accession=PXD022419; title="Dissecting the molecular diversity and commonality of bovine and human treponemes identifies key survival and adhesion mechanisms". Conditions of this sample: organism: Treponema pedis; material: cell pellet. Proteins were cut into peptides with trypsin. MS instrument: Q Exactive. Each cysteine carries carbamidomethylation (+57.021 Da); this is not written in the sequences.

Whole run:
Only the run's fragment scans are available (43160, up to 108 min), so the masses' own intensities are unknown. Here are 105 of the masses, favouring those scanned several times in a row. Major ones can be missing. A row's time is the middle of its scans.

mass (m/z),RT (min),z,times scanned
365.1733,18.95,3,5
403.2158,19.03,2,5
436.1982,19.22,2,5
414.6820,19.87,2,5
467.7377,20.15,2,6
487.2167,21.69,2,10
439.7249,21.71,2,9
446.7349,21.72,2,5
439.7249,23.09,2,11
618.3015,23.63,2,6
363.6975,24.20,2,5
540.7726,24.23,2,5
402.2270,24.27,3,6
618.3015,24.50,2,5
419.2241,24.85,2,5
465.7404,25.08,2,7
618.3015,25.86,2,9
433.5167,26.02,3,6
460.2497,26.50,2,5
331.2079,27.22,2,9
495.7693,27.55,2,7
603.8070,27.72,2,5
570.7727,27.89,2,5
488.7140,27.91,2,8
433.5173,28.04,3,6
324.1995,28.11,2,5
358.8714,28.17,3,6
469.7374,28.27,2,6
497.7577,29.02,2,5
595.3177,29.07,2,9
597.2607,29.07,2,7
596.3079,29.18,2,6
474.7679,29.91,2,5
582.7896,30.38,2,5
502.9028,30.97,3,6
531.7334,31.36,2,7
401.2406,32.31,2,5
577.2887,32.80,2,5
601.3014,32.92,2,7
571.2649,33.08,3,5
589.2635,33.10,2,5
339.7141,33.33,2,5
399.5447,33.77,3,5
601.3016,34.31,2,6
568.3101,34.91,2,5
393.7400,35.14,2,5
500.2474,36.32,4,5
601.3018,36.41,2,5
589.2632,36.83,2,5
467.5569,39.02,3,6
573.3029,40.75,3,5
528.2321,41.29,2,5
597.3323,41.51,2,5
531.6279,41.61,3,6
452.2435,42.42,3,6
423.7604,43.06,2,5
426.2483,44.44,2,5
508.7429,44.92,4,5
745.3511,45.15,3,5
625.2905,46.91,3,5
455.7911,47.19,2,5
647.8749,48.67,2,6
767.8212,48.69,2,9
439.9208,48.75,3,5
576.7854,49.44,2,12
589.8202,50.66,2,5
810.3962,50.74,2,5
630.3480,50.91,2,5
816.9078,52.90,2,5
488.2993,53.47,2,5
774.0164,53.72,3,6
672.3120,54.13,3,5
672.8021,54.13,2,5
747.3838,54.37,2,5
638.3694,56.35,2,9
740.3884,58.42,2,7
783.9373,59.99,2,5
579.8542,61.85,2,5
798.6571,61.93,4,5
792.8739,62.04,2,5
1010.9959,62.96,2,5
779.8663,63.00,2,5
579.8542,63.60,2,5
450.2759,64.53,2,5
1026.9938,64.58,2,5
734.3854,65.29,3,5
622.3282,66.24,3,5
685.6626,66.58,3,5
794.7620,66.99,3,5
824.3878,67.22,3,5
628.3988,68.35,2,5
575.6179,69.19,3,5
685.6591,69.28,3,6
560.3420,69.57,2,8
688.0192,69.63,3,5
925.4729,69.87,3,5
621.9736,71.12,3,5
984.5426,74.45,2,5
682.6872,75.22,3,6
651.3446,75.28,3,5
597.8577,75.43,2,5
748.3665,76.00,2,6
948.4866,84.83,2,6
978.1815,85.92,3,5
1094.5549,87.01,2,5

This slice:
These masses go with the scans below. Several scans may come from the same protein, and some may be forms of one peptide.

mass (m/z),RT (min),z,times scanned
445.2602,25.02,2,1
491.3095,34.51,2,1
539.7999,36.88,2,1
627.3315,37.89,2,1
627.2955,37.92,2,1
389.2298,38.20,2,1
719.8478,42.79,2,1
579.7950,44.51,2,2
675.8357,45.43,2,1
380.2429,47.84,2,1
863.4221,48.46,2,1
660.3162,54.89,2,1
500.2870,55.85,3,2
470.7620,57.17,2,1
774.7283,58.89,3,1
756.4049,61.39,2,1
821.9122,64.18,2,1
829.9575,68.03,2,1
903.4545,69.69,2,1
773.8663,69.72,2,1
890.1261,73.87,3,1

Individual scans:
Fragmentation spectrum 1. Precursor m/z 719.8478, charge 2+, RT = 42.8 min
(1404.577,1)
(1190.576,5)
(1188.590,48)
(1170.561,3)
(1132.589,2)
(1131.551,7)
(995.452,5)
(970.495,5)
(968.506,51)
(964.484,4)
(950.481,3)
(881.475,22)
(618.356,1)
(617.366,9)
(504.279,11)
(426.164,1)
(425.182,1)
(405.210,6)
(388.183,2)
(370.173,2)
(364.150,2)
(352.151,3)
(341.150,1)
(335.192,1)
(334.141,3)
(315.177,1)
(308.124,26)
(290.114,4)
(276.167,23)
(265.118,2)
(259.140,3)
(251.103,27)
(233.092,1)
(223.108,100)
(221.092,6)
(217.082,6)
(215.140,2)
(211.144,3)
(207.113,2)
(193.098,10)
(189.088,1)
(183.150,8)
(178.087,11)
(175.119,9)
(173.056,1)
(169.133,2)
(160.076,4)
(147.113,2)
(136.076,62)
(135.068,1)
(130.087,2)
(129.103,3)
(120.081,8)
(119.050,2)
Suggested sequence: SYGYSYTLVETR [99%]
Source protein: Glycoside hydrolase (TPE_1105, S6A3J0, Treponema pedis)
Fragment assignments: 223.108 is a_2 | 136.076 is immonium Y | 968.506 is y_8 | 1188.590 is y_10 | 251.103 is b_2 | 308.124 is b_3 | 276.167 is y_2 | 881.475 is y_7 | 504.279 is y_4 | 193.098 is internal YG-CO | 175.119 is y_1 | 617.366 is y_5 | 405.210 is y_3 | 221.092 is internal YG | 290.114 is b_3-H2O | 352.151 is internal SYT | 334.141 is internal SYT-H2O | 259.140 is y_2-NH3 | 388.183 is y_3-NH3 | 265.118 is internal YT | 215.140 is internal TL | 233.092 is b_2-H2O

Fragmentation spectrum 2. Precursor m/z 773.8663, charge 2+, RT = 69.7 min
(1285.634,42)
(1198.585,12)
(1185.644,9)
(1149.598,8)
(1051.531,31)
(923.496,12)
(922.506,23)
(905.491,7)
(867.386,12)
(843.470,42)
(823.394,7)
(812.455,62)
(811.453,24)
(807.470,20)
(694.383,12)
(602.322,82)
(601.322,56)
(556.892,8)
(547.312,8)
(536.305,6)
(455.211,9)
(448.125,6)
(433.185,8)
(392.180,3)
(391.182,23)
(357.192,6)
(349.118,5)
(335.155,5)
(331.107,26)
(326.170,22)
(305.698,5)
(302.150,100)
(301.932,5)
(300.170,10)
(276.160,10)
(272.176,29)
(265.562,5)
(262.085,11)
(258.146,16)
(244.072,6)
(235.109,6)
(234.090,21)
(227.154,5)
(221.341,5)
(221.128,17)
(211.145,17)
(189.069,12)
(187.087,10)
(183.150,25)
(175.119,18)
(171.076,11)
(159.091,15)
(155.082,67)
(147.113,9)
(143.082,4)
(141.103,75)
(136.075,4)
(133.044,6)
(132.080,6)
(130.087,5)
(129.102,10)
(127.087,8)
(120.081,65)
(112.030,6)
Suggested sequence: CTSFEDLFSAITR [99%]
Source protein: Iron-sulfur cluster-binding protein (TPE_1115, S6A3J3, Treponema pedis)
Fragment assignments: 120.081 is immonium F | 1285.634 is y_11 | 1051.531 is y_9 | 331.107 is b_3-H2O | 922.506 is y_8 | 234.090 is a_2 | 807.470 is y_7 | 175.119 is y_1 | 694.383 is y_6 | 262.085 is b_2 | 547.312 is y_5 | 133.044 is a_1 | 244.072 is b_2-H2O | 349.118 is b_3

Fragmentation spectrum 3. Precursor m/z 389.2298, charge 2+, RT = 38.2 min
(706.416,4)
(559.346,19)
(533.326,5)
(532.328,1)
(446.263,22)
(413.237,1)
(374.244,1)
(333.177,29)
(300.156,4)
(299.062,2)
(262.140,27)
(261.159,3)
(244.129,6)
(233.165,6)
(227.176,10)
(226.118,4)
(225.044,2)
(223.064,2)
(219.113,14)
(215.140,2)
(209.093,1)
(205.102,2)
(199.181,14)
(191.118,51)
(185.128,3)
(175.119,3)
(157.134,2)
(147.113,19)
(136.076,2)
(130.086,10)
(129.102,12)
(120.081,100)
Suggested sequence: AFLLADK [99%]
Source protein: Glycoside hydrolase (TPE_1105, S6A3J0, Treponema pedis)
Fragment assignments: 120.081 is immonium F | 191.118 is a_2 | 333.177 is y_3 | 262.140 is y_2 | 446.263 is y_4 | 559.346 is y_5 | 147.113 is y_1 | 219.113 is b_2 | 199.181 is internal LL-CO | 129.102 is y_1-H2O | 227.176 is internal LL | 130.086 is y_1-NH3 | 233.165 is internal FL-CO | 244.129 is y_2-H2O | 706.416 is y_6 | 300.156 is internal LAD | 261.159 is internal FL | 185.128 is internal LA | 157.134 is internal LA-CO | 374.244 is internal FLL | 413.237 is internal LLAD

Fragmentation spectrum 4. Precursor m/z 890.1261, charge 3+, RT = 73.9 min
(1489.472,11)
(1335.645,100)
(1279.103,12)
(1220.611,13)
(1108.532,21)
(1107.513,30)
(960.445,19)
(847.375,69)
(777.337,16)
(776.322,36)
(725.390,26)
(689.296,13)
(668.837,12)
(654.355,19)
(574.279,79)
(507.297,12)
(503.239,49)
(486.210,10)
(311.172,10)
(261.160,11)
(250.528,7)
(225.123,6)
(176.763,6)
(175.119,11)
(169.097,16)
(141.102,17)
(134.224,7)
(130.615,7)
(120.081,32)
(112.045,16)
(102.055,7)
Suggested sequence: APPAGIFAPAAAENGLIFLASDAPACR [99%]
Source protein: Glycoside hydrolase (TPE_1105, S6A3J0, Treponema pedis)
Fragment assignments: 1335.645 is b_15 | 574.279 is y_5 | 847.375 is y_8 | 503.239 is y_4 | 776.322 is y_7 | 120.081 is immonium F | 1107.513 is y_10 | 725.390 is b_8 | 654.355 is b_7 | 960.445 is y_9 | 141.102 is a_2 | 169.097 is b_2 | 689.296 is y_6 | 1220.611 is y_11 | 507.297 is b_6 | 175.119 is y_1 | 261.160 is internal IF | 311.172 is internal APAA | 486.210 is y_4-NH3 | 102.055 is immonium E

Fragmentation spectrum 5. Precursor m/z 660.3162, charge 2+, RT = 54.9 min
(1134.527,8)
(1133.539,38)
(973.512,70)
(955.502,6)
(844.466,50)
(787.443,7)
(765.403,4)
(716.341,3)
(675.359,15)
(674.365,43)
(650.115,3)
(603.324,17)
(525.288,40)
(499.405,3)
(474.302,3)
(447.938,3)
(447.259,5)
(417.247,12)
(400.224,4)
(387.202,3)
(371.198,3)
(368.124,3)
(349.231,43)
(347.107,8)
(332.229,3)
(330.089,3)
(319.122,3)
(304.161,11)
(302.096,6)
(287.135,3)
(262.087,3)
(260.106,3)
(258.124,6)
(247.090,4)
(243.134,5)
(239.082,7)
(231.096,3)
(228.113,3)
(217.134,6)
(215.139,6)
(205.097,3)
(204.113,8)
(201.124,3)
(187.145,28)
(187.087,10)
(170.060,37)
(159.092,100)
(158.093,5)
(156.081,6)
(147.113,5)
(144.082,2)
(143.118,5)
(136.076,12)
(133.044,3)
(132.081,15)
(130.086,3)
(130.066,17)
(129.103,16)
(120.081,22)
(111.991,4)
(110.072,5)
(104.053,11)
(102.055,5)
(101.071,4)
Suggested sequence: WCEGIAWIER [99%]
Source protein: Glycoside hydrolase (TPE_1105, S6A3J0, Treponema pedis)
Fragment assignments: 159.092 is immonium W | 973.512 is y_8 | 844.466 is y_7 | 674.365 is y_5 | 1133.539 is y_9 | 603.324 is y_4 | 417.247 is y_3 | 304.161 is y_2 | 787.443 is y_6 | 258.124 is internal AW | 955.502 is y_8-H2O | 215.139 is internal IE-CO | 243.134 is internal IE | 102.055 is immonium E | 158.093 is y_1-NH3 | 400.224 is y_3-NH3 | 287.135 is y_2-NH3 | 319.122 is a_2 | 133.044 is immonium C(cam)

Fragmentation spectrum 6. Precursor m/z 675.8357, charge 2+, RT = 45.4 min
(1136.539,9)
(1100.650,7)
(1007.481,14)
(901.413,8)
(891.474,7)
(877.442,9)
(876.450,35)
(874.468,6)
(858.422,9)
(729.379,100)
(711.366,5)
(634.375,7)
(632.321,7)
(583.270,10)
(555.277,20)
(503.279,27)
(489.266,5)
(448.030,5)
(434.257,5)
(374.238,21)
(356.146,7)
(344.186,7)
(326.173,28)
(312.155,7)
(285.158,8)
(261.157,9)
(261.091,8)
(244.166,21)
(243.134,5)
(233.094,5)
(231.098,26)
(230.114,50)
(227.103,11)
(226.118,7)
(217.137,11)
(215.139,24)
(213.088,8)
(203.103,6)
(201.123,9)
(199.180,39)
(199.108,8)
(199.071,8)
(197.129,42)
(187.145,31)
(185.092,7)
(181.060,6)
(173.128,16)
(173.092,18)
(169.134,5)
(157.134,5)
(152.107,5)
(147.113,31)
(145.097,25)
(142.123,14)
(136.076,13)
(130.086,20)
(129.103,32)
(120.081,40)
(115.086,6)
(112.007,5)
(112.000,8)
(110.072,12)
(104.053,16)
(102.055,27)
Suggested sequence: LTEMFPEEGGLK [99%]
Source protein: Glycoside hydrolase (TPE_1105, S6A3J0, Treponema pedis)
Fragment assignments: 729.379 is y_7 | 197.129 is b_2-H2O | 120.081 is immonium F | 876.450 is y_8 | 129.103 is y_1-H2O | 147.113 is y_1 | 187.145 is a_2 | 326.173 is b_3-H2O | 102.055 is immonium E | 503.279 is y_5 | 231.098 is internal TE | 215.139 is b_2 | 374.238 is y_4 | 130.086 is y_1-NH3 | 104.053 is immonium M | 1007.481 is y_9 | 227.103 is internal PE | 583.270 is internal PEEGGL | 858.422 is y_8-H2O | 1136.539 is y_10 | 199.108 is internal PE-CO | 261.091 is internal EM | 213.088 is internal TE-H2O | 356.146 is internal PEE | 344.186 is b_3 | 632.321 is y_6 | 203.103 is internal TE-CO | 233.094 is internal EM-CO | 711.366 is y_7-H2O

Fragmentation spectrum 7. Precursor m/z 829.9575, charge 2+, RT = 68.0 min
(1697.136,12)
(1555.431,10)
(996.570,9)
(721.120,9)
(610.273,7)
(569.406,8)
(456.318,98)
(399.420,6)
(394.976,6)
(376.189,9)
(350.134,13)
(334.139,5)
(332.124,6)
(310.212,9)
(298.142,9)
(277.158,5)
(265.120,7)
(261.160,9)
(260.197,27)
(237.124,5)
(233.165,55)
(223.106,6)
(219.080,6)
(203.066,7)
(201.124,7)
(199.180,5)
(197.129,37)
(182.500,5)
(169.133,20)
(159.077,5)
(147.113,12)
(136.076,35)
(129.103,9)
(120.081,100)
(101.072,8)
Suggested sequence: LFDSLSYTYLPVIK [99%]
Source protein: Glycoside hydrolase (TPE_1105, S6A3J0, Treponema pedis)
Fragment assignments: 120.081 is immonium F | 456.318 is y_4 | 233.165 is a_2 | 197.129 is internal PV | 136.076 is immonium Y | 260.197 is y_2 | 169.133 is internal PV-CO | 350.134 is internal FDS | 147.113 is y_1 | 310.212 is internal LPV | 129.103 is y_1-H2O | 261.160 is b_2 | 376.189 is b_3 | 996.570 is y_8 | 569.406 is y_5 | 203.066 is internal DS | 201.124 is internal SL | 265.120 is internal YT | 332.124 is internal FDS-H2O | 237.124 is internal YT-CO

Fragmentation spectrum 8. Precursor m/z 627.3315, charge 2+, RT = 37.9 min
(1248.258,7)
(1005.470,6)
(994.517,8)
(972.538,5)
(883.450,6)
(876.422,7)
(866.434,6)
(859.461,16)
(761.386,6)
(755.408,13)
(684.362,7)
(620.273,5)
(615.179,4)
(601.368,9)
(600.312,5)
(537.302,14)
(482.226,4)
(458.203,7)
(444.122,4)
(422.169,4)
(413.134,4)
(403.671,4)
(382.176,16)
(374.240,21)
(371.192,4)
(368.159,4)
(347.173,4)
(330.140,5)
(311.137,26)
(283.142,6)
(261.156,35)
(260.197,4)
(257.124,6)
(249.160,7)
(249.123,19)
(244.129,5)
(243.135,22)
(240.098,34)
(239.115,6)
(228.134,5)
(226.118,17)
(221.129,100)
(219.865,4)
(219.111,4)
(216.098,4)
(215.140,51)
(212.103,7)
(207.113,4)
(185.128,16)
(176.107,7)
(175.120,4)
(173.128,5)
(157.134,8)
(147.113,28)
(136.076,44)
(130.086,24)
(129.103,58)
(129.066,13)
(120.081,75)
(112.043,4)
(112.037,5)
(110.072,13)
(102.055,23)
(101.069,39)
Suggested sequence: LEQQAFYLNK [99%]
Source protein: Uncharacterized protein (TPHV1_370014, A0A0B7GUZ9, Treponema phagedenis)
Fragment assignments: 120.081 is immonium F | 129.103 is y_1-H2O | 215.140 is a_2 | 136.076 is immonium Y | 261.156 is y_2 | 147.113 is y_1 | 130.086 is y_1-NH3 | 102.055 is immonium E | 243.135 is b_2 | 374.240 is y_3 | 382.176 is internal AFY | 537.302 is y_4 | 755.408 is y_6 | 866.434 is y_7-NH3 | 244.129 is y_2-NH3 | 347.173 is internal QAF | 482.226 is b_4-NH3 | 371.192 is b_3

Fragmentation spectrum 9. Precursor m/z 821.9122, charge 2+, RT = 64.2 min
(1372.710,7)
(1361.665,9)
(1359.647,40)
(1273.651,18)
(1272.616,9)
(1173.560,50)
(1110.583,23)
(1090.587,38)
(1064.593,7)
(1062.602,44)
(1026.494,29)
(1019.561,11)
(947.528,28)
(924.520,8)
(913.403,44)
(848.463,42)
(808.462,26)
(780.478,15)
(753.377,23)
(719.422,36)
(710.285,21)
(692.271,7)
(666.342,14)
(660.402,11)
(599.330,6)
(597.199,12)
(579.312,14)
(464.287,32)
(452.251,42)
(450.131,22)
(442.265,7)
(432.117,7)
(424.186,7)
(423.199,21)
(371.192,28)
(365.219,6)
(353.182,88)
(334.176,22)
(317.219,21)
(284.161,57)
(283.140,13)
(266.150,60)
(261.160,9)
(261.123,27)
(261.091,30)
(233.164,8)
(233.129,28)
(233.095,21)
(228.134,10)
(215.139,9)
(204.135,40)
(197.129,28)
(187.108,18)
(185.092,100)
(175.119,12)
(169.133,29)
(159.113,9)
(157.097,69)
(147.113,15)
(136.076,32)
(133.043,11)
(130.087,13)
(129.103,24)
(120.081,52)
Suggested sequence: SPVSVFICSSDFLGK [99%]
Source protein: Glycoside hydrolase (TPE_1105, S6A3J0, Treponema pedis)
Fragment assignments: 185.092 is b_2 | 353.182 is b_4-H2O | 157.097 is a_2 | 266.150 is b_3-H2O | 284.161 is b_3 | 120.081 is immonium F | 1173.560 is y_10 | 913.403 is y_8 | 452.251 is b_5-H2O | 1359.647 is y_12 | 204.135 is y_2 | 464.287 is y_4 | 169.133 is internal PV-CO | 1026.494 is y_9 | 371.192 is b_4 | 197.129 is internal PV | 129.103 is y_1-H2O | 753.377 is y_7 | 450.131 is internal CSSD | 334.176 is internal SVF | 317.219 is y_3 | 187.108 is y_2-NH3 | 147.113 is y_1 | 666.342 is y_6 | 579.312 is y_5 | 130.087 is y_1-NH3 | 133.043 is immonium C(cam) | 261.160 is internal FI | 1272.616 is y_11 | 233.164 is internal FI-CO
Likely also present: VQDVRPIPNAPYYVEGIFNLR, 3+, precursor 820.77. Ions: 175.119 is y_1 | 228.134 is b_2 | 719.422 is y_6 | 808.462 is b_7 | 848.463 is y_7 | 947.528 is y_8 | 1019.561 is b_9 | 1273.651 is y_10

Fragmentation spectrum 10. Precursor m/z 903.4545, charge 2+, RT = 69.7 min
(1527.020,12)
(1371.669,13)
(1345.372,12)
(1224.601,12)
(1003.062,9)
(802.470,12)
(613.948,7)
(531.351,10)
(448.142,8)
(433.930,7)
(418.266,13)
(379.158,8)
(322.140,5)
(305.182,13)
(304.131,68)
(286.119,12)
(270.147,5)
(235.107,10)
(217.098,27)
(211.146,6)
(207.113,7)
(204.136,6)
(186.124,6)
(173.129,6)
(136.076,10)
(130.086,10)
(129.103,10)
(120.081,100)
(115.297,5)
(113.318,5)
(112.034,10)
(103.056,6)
Suggested sequence: FSSLFDSGYAAELLTGK [99%]
Source protein: Glycoside hydrolase (TPE_1105, S6A3J0, Treponema pedis)
Fragment assignments: 120.081 is immonium F | 304.131 is b_3-H2O | 217.098 is b_2-H2O | 418.266 is y_4 | 305.182 is y_3 | 1371.669 is y_13 | 802.470 is y_8 | 1224.601 is y_12 | 235.107 is b_2 | 129.103 is y_1-H2O | 136.076 is immonium Y | 130.086 is y_1-NH3 | 531.351 is y_5 | 379.158 is internal SGYA | 207.113 is a_2 | 186.124 is y_2-H2O | 204.136 is y_2 | 322.140 is b_3

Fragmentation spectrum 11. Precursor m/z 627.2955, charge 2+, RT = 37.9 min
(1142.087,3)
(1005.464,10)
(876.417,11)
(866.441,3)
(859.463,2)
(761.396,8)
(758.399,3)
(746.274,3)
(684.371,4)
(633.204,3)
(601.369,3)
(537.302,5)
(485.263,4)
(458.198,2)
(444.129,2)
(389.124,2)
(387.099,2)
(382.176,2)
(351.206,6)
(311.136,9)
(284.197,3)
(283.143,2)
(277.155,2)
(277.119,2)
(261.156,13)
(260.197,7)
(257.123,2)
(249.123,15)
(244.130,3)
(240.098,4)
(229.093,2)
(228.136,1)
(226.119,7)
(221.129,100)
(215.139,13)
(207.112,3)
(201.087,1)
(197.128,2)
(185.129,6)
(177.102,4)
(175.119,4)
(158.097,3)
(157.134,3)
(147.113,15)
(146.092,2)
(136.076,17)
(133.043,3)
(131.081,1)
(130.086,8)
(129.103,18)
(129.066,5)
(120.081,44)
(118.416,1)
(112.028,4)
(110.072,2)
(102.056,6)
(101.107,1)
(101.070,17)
Suggested sequence: TFEDCGGNILK [99%]
Source protein: Glycoside hydrolase (TPE_1105, S6A3J0, Treponema pedis)
Fragment assignments: 221.129 is a_2 | 120.081 is immonium F | 129.103 is y_1-H2O | 249.123 is b_2 | 147.113 is y_1 | 876.417 is y_8 | 1005.464 is y_9 | 130.086 is y_1-NH3 | 761.396 is y_7 | 260.197 is y_2 | 102.056 is immonium E | 133.043 is immonium C(cam) | 601.369 is y_6 | 389.124 is internal CGGN | 229.093 is internal GGN | 277.119 is internal FE | 101.107 is immonium K | 228.136 is internal NI

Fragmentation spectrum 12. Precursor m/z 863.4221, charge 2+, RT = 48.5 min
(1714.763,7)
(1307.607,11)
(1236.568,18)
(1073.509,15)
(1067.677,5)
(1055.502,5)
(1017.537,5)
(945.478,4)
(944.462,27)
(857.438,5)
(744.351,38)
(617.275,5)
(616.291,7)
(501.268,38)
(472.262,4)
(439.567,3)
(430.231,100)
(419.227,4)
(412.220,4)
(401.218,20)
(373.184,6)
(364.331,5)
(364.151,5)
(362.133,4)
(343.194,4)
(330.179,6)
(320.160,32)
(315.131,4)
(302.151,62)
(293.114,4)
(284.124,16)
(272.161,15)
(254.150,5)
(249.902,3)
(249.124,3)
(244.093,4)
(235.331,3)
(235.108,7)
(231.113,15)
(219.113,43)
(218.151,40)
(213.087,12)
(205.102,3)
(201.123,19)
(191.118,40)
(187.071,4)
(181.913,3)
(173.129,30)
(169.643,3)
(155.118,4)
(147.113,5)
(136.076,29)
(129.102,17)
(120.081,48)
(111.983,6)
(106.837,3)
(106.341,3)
Suggested sequence: AFTVAYESLGADAPDAK [99%]
Source protein: Glycoside hydrolase (TPE_1105, S6A3J0, Treponema pedis)
Fragment assignments: 430.231 is y_4 | 302.151 is b_3-H2O | 120.081 is immonium F | 219.113 is b_2 | 218.151 is y_2 | 191.118 is a_2 | 744.351 is y_8 | 501.268 is y_5 | 320.160 is b_3 | 136.076 is immonium Y | 944.462 is y_10 | 401.218 is b_4-H2O | 201.123 is y_2-NH3 | 1236.568 is y_12 | 129.102 is y_1-H2O | 284.124 is internal DAP | 1073.509 is y_11 | 231.113 is internal FT-H2O | 272.161 is internal TVA | 213.087 is internal PD | 1307.607 is y_13 | 616.291 is y_6 | 235.108 is internal AY | 364.151 is internal AYE | 857.438 is y_9 | 1055.502 is y_11-H2O | 254.150 is internal TVA-H2O | 147.113 is y_1 | 315.131 is internal GADA | 412.220 is y_4-H2O | 244.093 is internal GAD | 472.262 is b_5-H2O | 187.071 is internal AD | 293.114 is internal YE | 419.227 is b_4 | 249.124 is internal FT

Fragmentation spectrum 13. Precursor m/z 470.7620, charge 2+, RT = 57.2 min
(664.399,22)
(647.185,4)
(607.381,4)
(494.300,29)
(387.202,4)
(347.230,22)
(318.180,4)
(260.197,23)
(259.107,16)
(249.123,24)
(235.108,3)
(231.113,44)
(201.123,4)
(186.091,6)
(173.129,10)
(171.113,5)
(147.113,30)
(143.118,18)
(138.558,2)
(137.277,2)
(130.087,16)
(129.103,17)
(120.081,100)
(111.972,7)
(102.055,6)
Suggested sequence: EFGLFSLK [99%]
Source protein: Iron-sulfur cluster-binding protein (TPE_1115, S6A3J3, Treponema pedis)
Fragment assignments: 120.081 is immonium F | 147.113 is y_1 | 494.300 is y_4 | 249.123 is a_2 | 260.197 is y_2 | 347.230 is y_3 | 664.399 is y_6 | 143.118 is internal GL-CO | 129.103 is y_1-H2O | 130.087 is y_1-NH3 | 259.107 is b_2-H2O | 173.129 is internal SL-CO | 102.055 is a_1 | 171.113 is internal GL | 607.381 is y_5 | 318.180 is internal FGL | 201.123 is internal SL | 235.108 is internal FS

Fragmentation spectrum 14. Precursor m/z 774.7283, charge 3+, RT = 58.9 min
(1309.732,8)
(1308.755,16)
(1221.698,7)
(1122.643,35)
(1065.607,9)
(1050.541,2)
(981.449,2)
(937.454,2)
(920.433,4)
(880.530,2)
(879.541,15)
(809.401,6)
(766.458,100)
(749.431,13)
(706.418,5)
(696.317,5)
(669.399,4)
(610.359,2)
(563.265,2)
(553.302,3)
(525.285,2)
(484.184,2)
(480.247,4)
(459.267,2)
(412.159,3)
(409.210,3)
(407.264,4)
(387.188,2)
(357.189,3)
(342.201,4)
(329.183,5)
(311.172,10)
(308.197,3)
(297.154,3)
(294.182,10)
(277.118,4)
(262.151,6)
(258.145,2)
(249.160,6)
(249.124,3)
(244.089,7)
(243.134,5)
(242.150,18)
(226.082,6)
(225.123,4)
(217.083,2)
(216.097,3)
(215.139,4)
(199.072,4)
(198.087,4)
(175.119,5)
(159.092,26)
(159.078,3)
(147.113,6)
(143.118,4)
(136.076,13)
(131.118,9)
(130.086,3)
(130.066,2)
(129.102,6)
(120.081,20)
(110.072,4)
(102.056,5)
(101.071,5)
Suggested sequence: IFFAHSILTSGLDASAQSAEEK [60%]
Source protein: Iron-sulfur cluster-binding protein (TPE_1115, S6A3J3, Treponema pedis), if the peptide is right
Fragment assignments: 120.081 is immonium F | 129.102 is y_1-H2O | 147.113 is y_1 | 102.056 is immonium E | 101.071 is immonium Q | 920.433 is y_9 | 110.072 is immonium H | 130.086 is y_1-NH3 | 258.145 is y_2-H2O | 563.265 is y_5 | 130.066 is y_2-NH3++ | 387.188 is y_3-H2O
Likely also present: LQSVGWIPPIVQGR, 2+, precursor 775.45. Ions: 175.119 is y_1 | 242.150 is b_2 | 329.183 is b_3 | 459.267 is y_4 | 669.399 is y_6 | 766.458 is y_7 | 879.541 is y_8 | 1122.643 is y_10

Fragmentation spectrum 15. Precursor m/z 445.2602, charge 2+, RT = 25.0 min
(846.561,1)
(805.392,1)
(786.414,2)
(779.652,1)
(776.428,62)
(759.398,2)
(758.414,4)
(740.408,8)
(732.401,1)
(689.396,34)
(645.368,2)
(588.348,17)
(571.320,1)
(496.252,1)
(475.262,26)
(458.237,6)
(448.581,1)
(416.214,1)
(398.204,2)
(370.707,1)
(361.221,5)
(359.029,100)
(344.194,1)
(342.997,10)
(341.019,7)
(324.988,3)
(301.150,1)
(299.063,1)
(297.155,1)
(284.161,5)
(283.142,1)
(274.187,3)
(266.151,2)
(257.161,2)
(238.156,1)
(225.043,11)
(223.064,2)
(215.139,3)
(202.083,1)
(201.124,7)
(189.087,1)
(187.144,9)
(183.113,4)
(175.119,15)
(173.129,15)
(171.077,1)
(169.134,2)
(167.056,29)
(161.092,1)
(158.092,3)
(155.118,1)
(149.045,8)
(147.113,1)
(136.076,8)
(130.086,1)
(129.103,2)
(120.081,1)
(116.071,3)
Suggested sequence: ISTLNSVR [99%]
Source protein: Glycoside hydrolase (TPE_1105, S6A3J0, Treponema pedis)
Fragment assignments: 776.428 is y_7 | 689.396 is y_6 | 475.262 is y_4 | 588.348 is y_5 | 175.119 is y_1 | 173.129 is a_2 | 187.144 is internal TL-CO | 201.124 is b_2 | 458.237 is y_4-NH3 | 361.221 is y_3 | 284.161 is b_3-H2O | 758.414 is y_7-H2O | 183.113 is b_2-H2O | 158.092 is y_1-NH3 | 274.187 is y_2 | 215.139 is internal TL | 257.161 is y_2-NH3 | 759.398 is y_7-NH3 | 283.142 is internal NSV-H2O | 189.087 is internal ST | 416.214 is internal STLN | 202.083 is internal NS | 301.150 is internal NSV | 171.077 is internal ST-H2O | 571.320 is y_5-NH3 | 161.092 is internal ST-CO | 344.194 is y_3-NH3

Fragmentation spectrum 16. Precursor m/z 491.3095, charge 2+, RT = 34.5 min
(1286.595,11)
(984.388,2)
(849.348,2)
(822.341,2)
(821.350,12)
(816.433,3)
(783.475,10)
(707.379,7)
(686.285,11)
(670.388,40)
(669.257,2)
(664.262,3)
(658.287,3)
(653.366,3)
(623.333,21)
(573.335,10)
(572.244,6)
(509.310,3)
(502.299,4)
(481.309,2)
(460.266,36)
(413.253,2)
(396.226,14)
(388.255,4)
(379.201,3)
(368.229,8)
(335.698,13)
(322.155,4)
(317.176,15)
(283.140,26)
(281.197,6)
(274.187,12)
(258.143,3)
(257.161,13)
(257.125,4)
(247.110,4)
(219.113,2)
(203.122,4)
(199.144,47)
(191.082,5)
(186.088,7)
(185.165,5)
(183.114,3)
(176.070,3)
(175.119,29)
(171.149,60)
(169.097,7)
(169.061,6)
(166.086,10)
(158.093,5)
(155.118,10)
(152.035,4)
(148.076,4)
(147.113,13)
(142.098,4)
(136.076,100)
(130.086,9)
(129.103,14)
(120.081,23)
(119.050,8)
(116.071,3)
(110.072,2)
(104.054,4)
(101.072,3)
Suggested sequence: VVLPANLQK [99%]
Source protein: Uncharacterized protein (TPHV1_370014, A0A0B7GUZ9, Treponema phagedenis)
Fragment assignments: 171.149 is a_2 | 199.144 is b_2 | 670.388 is y_6 | 283.140 is internal PAN | 396.226 is internal LPAN | 129.103 is y_1-H2O | 147.113 is y_1 | 335.698 is y_6++ | 257.161 is y_2-H2O | 783.475 is y_7 | 573.335 is y_5 | 130.086 is y_1-NH3 | 502.299 is y_4 | 388.255 is y_3 | 258.143 is y_2-NH3 | 101.072 is immonium Q | 653.366 is y_6-NH3
Likely also present: GQDRDNYYWVR, 3+, precursor 491.23. Ions: 175.119 is y_1 | 186.088 is b_2 | 274.187 is y_2 | 460.266 is y_3 | 572.244 is b_5 | 623.333 is y_4 | 686.285 is b_6 | 849.348 is b_7 | 1286.595 is y_9

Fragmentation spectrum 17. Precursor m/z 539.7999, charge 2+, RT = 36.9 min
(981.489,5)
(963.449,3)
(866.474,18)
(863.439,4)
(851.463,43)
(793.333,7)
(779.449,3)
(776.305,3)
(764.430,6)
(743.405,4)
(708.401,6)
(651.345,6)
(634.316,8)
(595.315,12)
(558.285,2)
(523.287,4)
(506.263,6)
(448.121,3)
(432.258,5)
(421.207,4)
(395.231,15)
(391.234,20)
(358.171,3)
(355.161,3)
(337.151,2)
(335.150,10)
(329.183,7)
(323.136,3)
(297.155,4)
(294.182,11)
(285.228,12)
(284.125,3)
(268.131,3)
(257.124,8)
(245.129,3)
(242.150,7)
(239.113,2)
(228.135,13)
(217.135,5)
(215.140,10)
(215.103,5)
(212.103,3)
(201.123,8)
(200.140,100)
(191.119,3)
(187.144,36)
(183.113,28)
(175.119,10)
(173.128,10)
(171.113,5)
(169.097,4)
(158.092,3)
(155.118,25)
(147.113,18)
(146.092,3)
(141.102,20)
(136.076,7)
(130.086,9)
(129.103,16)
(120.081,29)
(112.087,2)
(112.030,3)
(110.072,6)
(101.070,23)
Suggested sequence: NISLQQTFK [99%]
Source protein: Maltose/maltodextrin transport system permease protein MalG (TPE_2454, S6A1V4, Treponema pedis)
Fragment assignments: 200.140 is a_2 | 851.463 is y_7 | 120.081 is immonium F | 183.113 is internal IS-H2O | 101.070 is immonium Q | 147.113 is y_1 | 129.103 is y_1-H2O | 395.231 is y_3 | 228.135 is b_2 | 294.182 is y_2 | 173.128 is internal IS-CO | 130.086 is y_1-NH3 | 201.123 is internal IS | 257.124 is internal QQ | 634.316 is y_5-NH3 | 242.150 is internal LQ | 329.183 is internal SLQ | 651.345 is y_5 | 764.430 is y_6 | 506.263 is y_4-NH3 | 523.287 is y_4 | 297.155 is b_3-H2O | 358.171 is internal QQT

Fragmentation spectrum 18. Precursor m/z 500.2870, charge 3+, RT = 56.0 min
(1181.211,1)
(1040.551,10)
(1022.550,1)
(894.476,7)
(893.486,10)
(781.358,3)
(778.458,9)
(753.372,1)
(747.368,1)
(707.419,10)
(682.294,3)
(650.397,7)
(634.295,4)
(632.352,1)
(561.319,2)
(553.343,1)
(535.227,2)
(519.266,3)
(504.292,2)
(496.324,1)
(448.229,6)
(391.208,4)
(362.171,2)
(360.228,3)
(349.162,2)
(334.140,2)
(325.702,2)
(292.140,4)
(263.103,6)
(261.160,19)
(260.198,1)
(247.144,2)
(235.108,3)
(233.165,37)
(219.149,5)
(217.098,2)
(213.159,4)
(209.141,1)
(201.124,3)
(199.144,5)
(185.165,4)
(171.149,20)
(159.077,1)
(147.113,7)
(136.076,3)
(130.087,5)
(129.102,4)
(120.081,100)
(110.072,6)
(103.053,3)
Suggested sequence: FLVVFDAGPGHVIK [99%]
Source protein: Lipoprotein (TPE_0385, S6A2Q5, Treponema pedis)
Fragment assignments: 120.081 is immonium F | 233.165 is a_2 | 171.149 is internal VV-CO | 261.160 is b_2 | 707.419 is y_7 | 893.486 is y_9 | 1040.551 is y_10 | 778.458 is y_8 | 147.113 is y_1 | 650.397 is y_6 | 263.103 is internal FD | 110.072 is immonium H | 219.149 is internal VF-CO | 199.144 is internal VV | 130.087 is y_1-NH3 | 391.208 is internal PGHV | 129.102 is y_1-H2O | 185.165 is internal LV-CO | 213.159 is internal LV | 292.140 is internal PGH | 360.228 is b_3 | 235.108 is internal FD-CO | 325.702 is y_6++ | 362.171 is internal VFD | 349.162 is internal GPGH | 504.292 is internal PGHVI | 334.140 is internal FDA | 247.144 is internal VF | 260.198 is y_2 | 1022.550 is y_10-H2O | 553.343 is y_5 | 496.324 is y_4

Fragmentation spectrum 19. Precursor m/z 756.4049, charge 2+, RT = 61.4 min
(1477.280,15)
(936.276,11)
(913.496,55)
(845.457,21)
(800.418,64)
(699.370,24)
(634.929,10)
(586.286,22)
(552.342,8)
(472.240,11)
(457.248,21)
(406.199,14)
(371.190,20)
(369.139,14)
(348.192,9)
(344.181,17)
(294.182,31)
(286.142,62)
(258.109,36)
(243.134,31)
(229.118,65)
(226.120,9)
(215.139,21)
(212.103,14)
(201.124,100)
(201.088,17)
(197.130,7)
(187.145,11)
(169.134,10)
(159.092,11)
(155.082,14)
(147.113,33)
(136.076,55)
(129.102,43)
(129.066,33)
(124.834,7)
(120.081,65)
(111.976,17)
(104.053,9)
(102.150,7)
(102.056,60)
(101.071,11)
Suggested sequence: VEGAEIITLEYFK [99%]
Source protein: Iron-sulfur cluster-binding protein (TPE_1115, S6A3J3, Treponema pedis)
Fragment assignments: 201.124 is a_2 | 229.118 is b_2 | 120.081 is immonium F | 800.418 is y_6 | 286.142 is b_3 | 102.056 is immonium E | 136.076 is immonium Y | 913.496 is y_7 | 129.102 is y_1-H2O | 258.109 is internal EGA | 129.066 is internal GA | 147.113 is y_1 | 243.134 is internal EI | 294.182 is y_2 | 699.370 is y_5 | 586.286 is y_4 | 457.248 is y_3 | 215.139 is internal IT | 371.190 is internal GAEI | 344.181 is internal TLE | 201.088 is internal AE | 406.199 is internal LEY | 187.145 is internal IT-CO | 101.071 is internal GA-CO | 197.130 is internal IT-H2O

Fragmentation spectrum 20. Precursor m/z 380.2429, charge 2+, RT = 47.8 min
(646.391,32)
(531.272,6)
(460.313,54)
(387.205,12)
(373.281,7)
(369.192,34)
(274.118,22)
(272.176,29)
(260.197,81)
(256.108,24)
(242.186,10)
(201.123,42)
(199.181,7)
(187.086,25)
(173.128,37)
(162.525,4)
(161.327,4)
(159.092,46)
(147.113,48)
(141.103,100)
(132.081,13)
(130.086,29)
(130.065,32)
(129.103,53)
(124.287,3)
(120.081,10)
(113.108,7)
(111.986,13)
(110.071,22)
Suggested sequence: KNGSIIK [80%]; TVANLLK via the M+1 peak [5%]
Another sequence also explains some of the peaks.
Source protein: Galactose mutarotase (SAMN04487775_108127, A0A1I3M955, Treponema bryantii), if the peptide is right
Fragment assignments (first sequence): 260.197 is y_2 | 460.313 is y_4 | 129.103 is y_1-H2O | 147.113 is y_1 | 369.192 is b_4-H2O | 130.086 is y_1-NH3 | 242.186 is y_2-H2O | 373.281 is y_3

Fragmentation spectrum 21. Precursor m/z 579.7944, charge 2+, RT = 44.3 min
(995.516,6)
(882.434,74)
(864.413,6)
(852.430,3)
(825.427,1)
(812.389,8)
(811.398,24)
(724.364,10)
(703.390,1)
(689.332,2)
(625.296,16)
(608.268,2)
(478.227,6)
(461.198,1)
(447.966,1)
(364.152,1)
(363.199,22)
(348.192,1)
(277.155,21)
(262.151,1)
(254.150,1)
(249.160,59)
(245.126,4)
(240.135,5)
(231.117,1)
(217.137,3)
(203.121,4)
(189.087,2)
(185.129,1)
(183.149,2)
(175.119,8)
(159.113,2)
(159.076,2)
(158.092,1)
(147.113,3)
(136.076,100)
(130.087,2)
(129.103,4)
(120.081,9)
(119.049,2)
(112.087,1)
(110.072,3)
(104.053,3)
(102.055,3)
Suggested sequence: YLASVFDTSR [99%]
Source protein: Glycoside hydrolase (TPE_1105, S6A3J0, Treponema pedis)
Fragment assignments: 136.076 is immonium Y | 882.434 is y_8 | 249.160 is a_2 | 811.398 is y_7 | 363.199 is y_3 | 277.155 is b_2 | 625.296 is y_5 | 724.364 is y_6 | 120.081 is immonium F | 175.119 is y_1 | 995.516 is y_9 | 478.227 is y_4 | 245.126 is y_2-NH3 | 608.268 is y_5-NH3 | 159.076 is internal AS | 189.087 is internal TS | 185.129 is internal LA | 158.092 is y_1-NH3 | 262.151 is y_2 | 364.152 is internal FDT | 112.087 is immonium R-NH3 | 348.192 is b_3 | 461.198 is y_4-NH3

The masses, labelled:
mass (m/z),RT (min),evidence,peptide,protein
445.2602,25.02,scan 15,ISTLNSVR,Glycoside hydrolase (S6A3J0)
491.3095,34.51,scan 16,VVLPANLQK,Uncharacterized protein (A0A0B7GUZ9)
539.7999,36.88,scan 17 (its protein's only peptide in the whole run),NISLQQTFK,Maltose/maltodextrin transport system permease protein MalG (S6A1V4) (rests on one peptide)
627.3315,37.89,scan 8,LEQQAFYLNK,Uncharacterized protein (A0A0B7GUZ9)
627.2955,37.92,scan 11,TFEDCGGNILK,Glycoside hydrolase (S6A3J0)
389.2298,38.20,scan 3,AFLLADK,Glycoside hydrolase (S6A3J0)
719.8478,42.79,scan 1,SYGYSYTLVETR,Glycoside hydrolase (S6A3J0)
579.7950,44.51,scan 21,YLASVFDTSR,Glycoside hydrolase (S6A3J0)
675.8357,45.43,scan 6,LTEMFPEEGGLK,Glycoside hydrolase (S6A3J0)
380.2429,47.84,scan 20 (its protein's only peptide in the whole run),KNGSIIK (uncertain),"Galactose mutarotase (A0A1I3M955), if the peptide is right (rests on one peptide)"
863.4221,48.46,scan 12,AFTVAYESLGADAPDAK,Glycoside hydrolase (S6A3J0)
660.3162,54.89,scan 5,WCEGIAWIER,Glycoside hydrolase (S6A3J0)
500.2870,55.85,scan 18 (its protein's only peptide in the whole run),FLVVFDAGPGHVIK,Lipoprotein (S6A2Q5) (rests on one peptide)
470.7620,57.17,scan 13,EFGLFSLK,Iron-sulfur cluster-binding protein (S6A3J3)
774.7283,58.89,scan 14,IFFAHSILTSGLDASAQSAEEK (uncertain),"Iron-sulfur cluster-binding protein (S6A3J3), if the peptide is right"
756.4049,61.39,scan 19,VEGAEIITLEYFK,Iron-sulfur cluster-binding protein (S6A3J3)
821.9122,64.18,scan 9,SPVSVFICSSDFLGK,Glycoside hydrolase (S6A3J0)
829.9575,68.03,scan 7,LFDSLSYTYLPVIK,Glycoside hydrolase (S6A3J0)
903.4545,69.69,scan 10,FSSLFDSGYAAELLTGK,Glycoside hydrolase (S6A3J0)
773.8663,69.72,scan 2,CTSFEDLFSAITR,Iron-sulfur cluster-binding protein (S6A3J3)
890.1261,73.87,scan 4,APPAGIFAPAAAENGLIFLASDAPACR,Glycoside hydrolase (S6A3J0)

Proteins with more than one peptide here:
- Scans 1, 3, 4, 5, 6, 7, 9, 10, 11, 12, 15 and 21: 12 peptides of Glycoside hydrolase (TPE_1105, S6A3J0, Treponema pedis). These scans cover residues 30-43, 118-128, 200-245, 275-284, 324-331, 338-352, 354-363, 396-412, 430-441 and 483-499 of its 523 residues.
- Scans 2, 13 and 19: 3 peptides of Iron-sulfur cluster-binding protein (TPE_1115, S6A3J3, Treponema pedis). These scans cover residues 29-36, 66-78 and 139-151 of its 159 residues. Scan 14 may belong here too.
- Scans 8 and 16: 2 peptides of Uncharacterized protein (TPHV1_370014, A0A0B7GUZ9, Treponema phagedenis). These scans cover residues 217-235 of its 381 residues.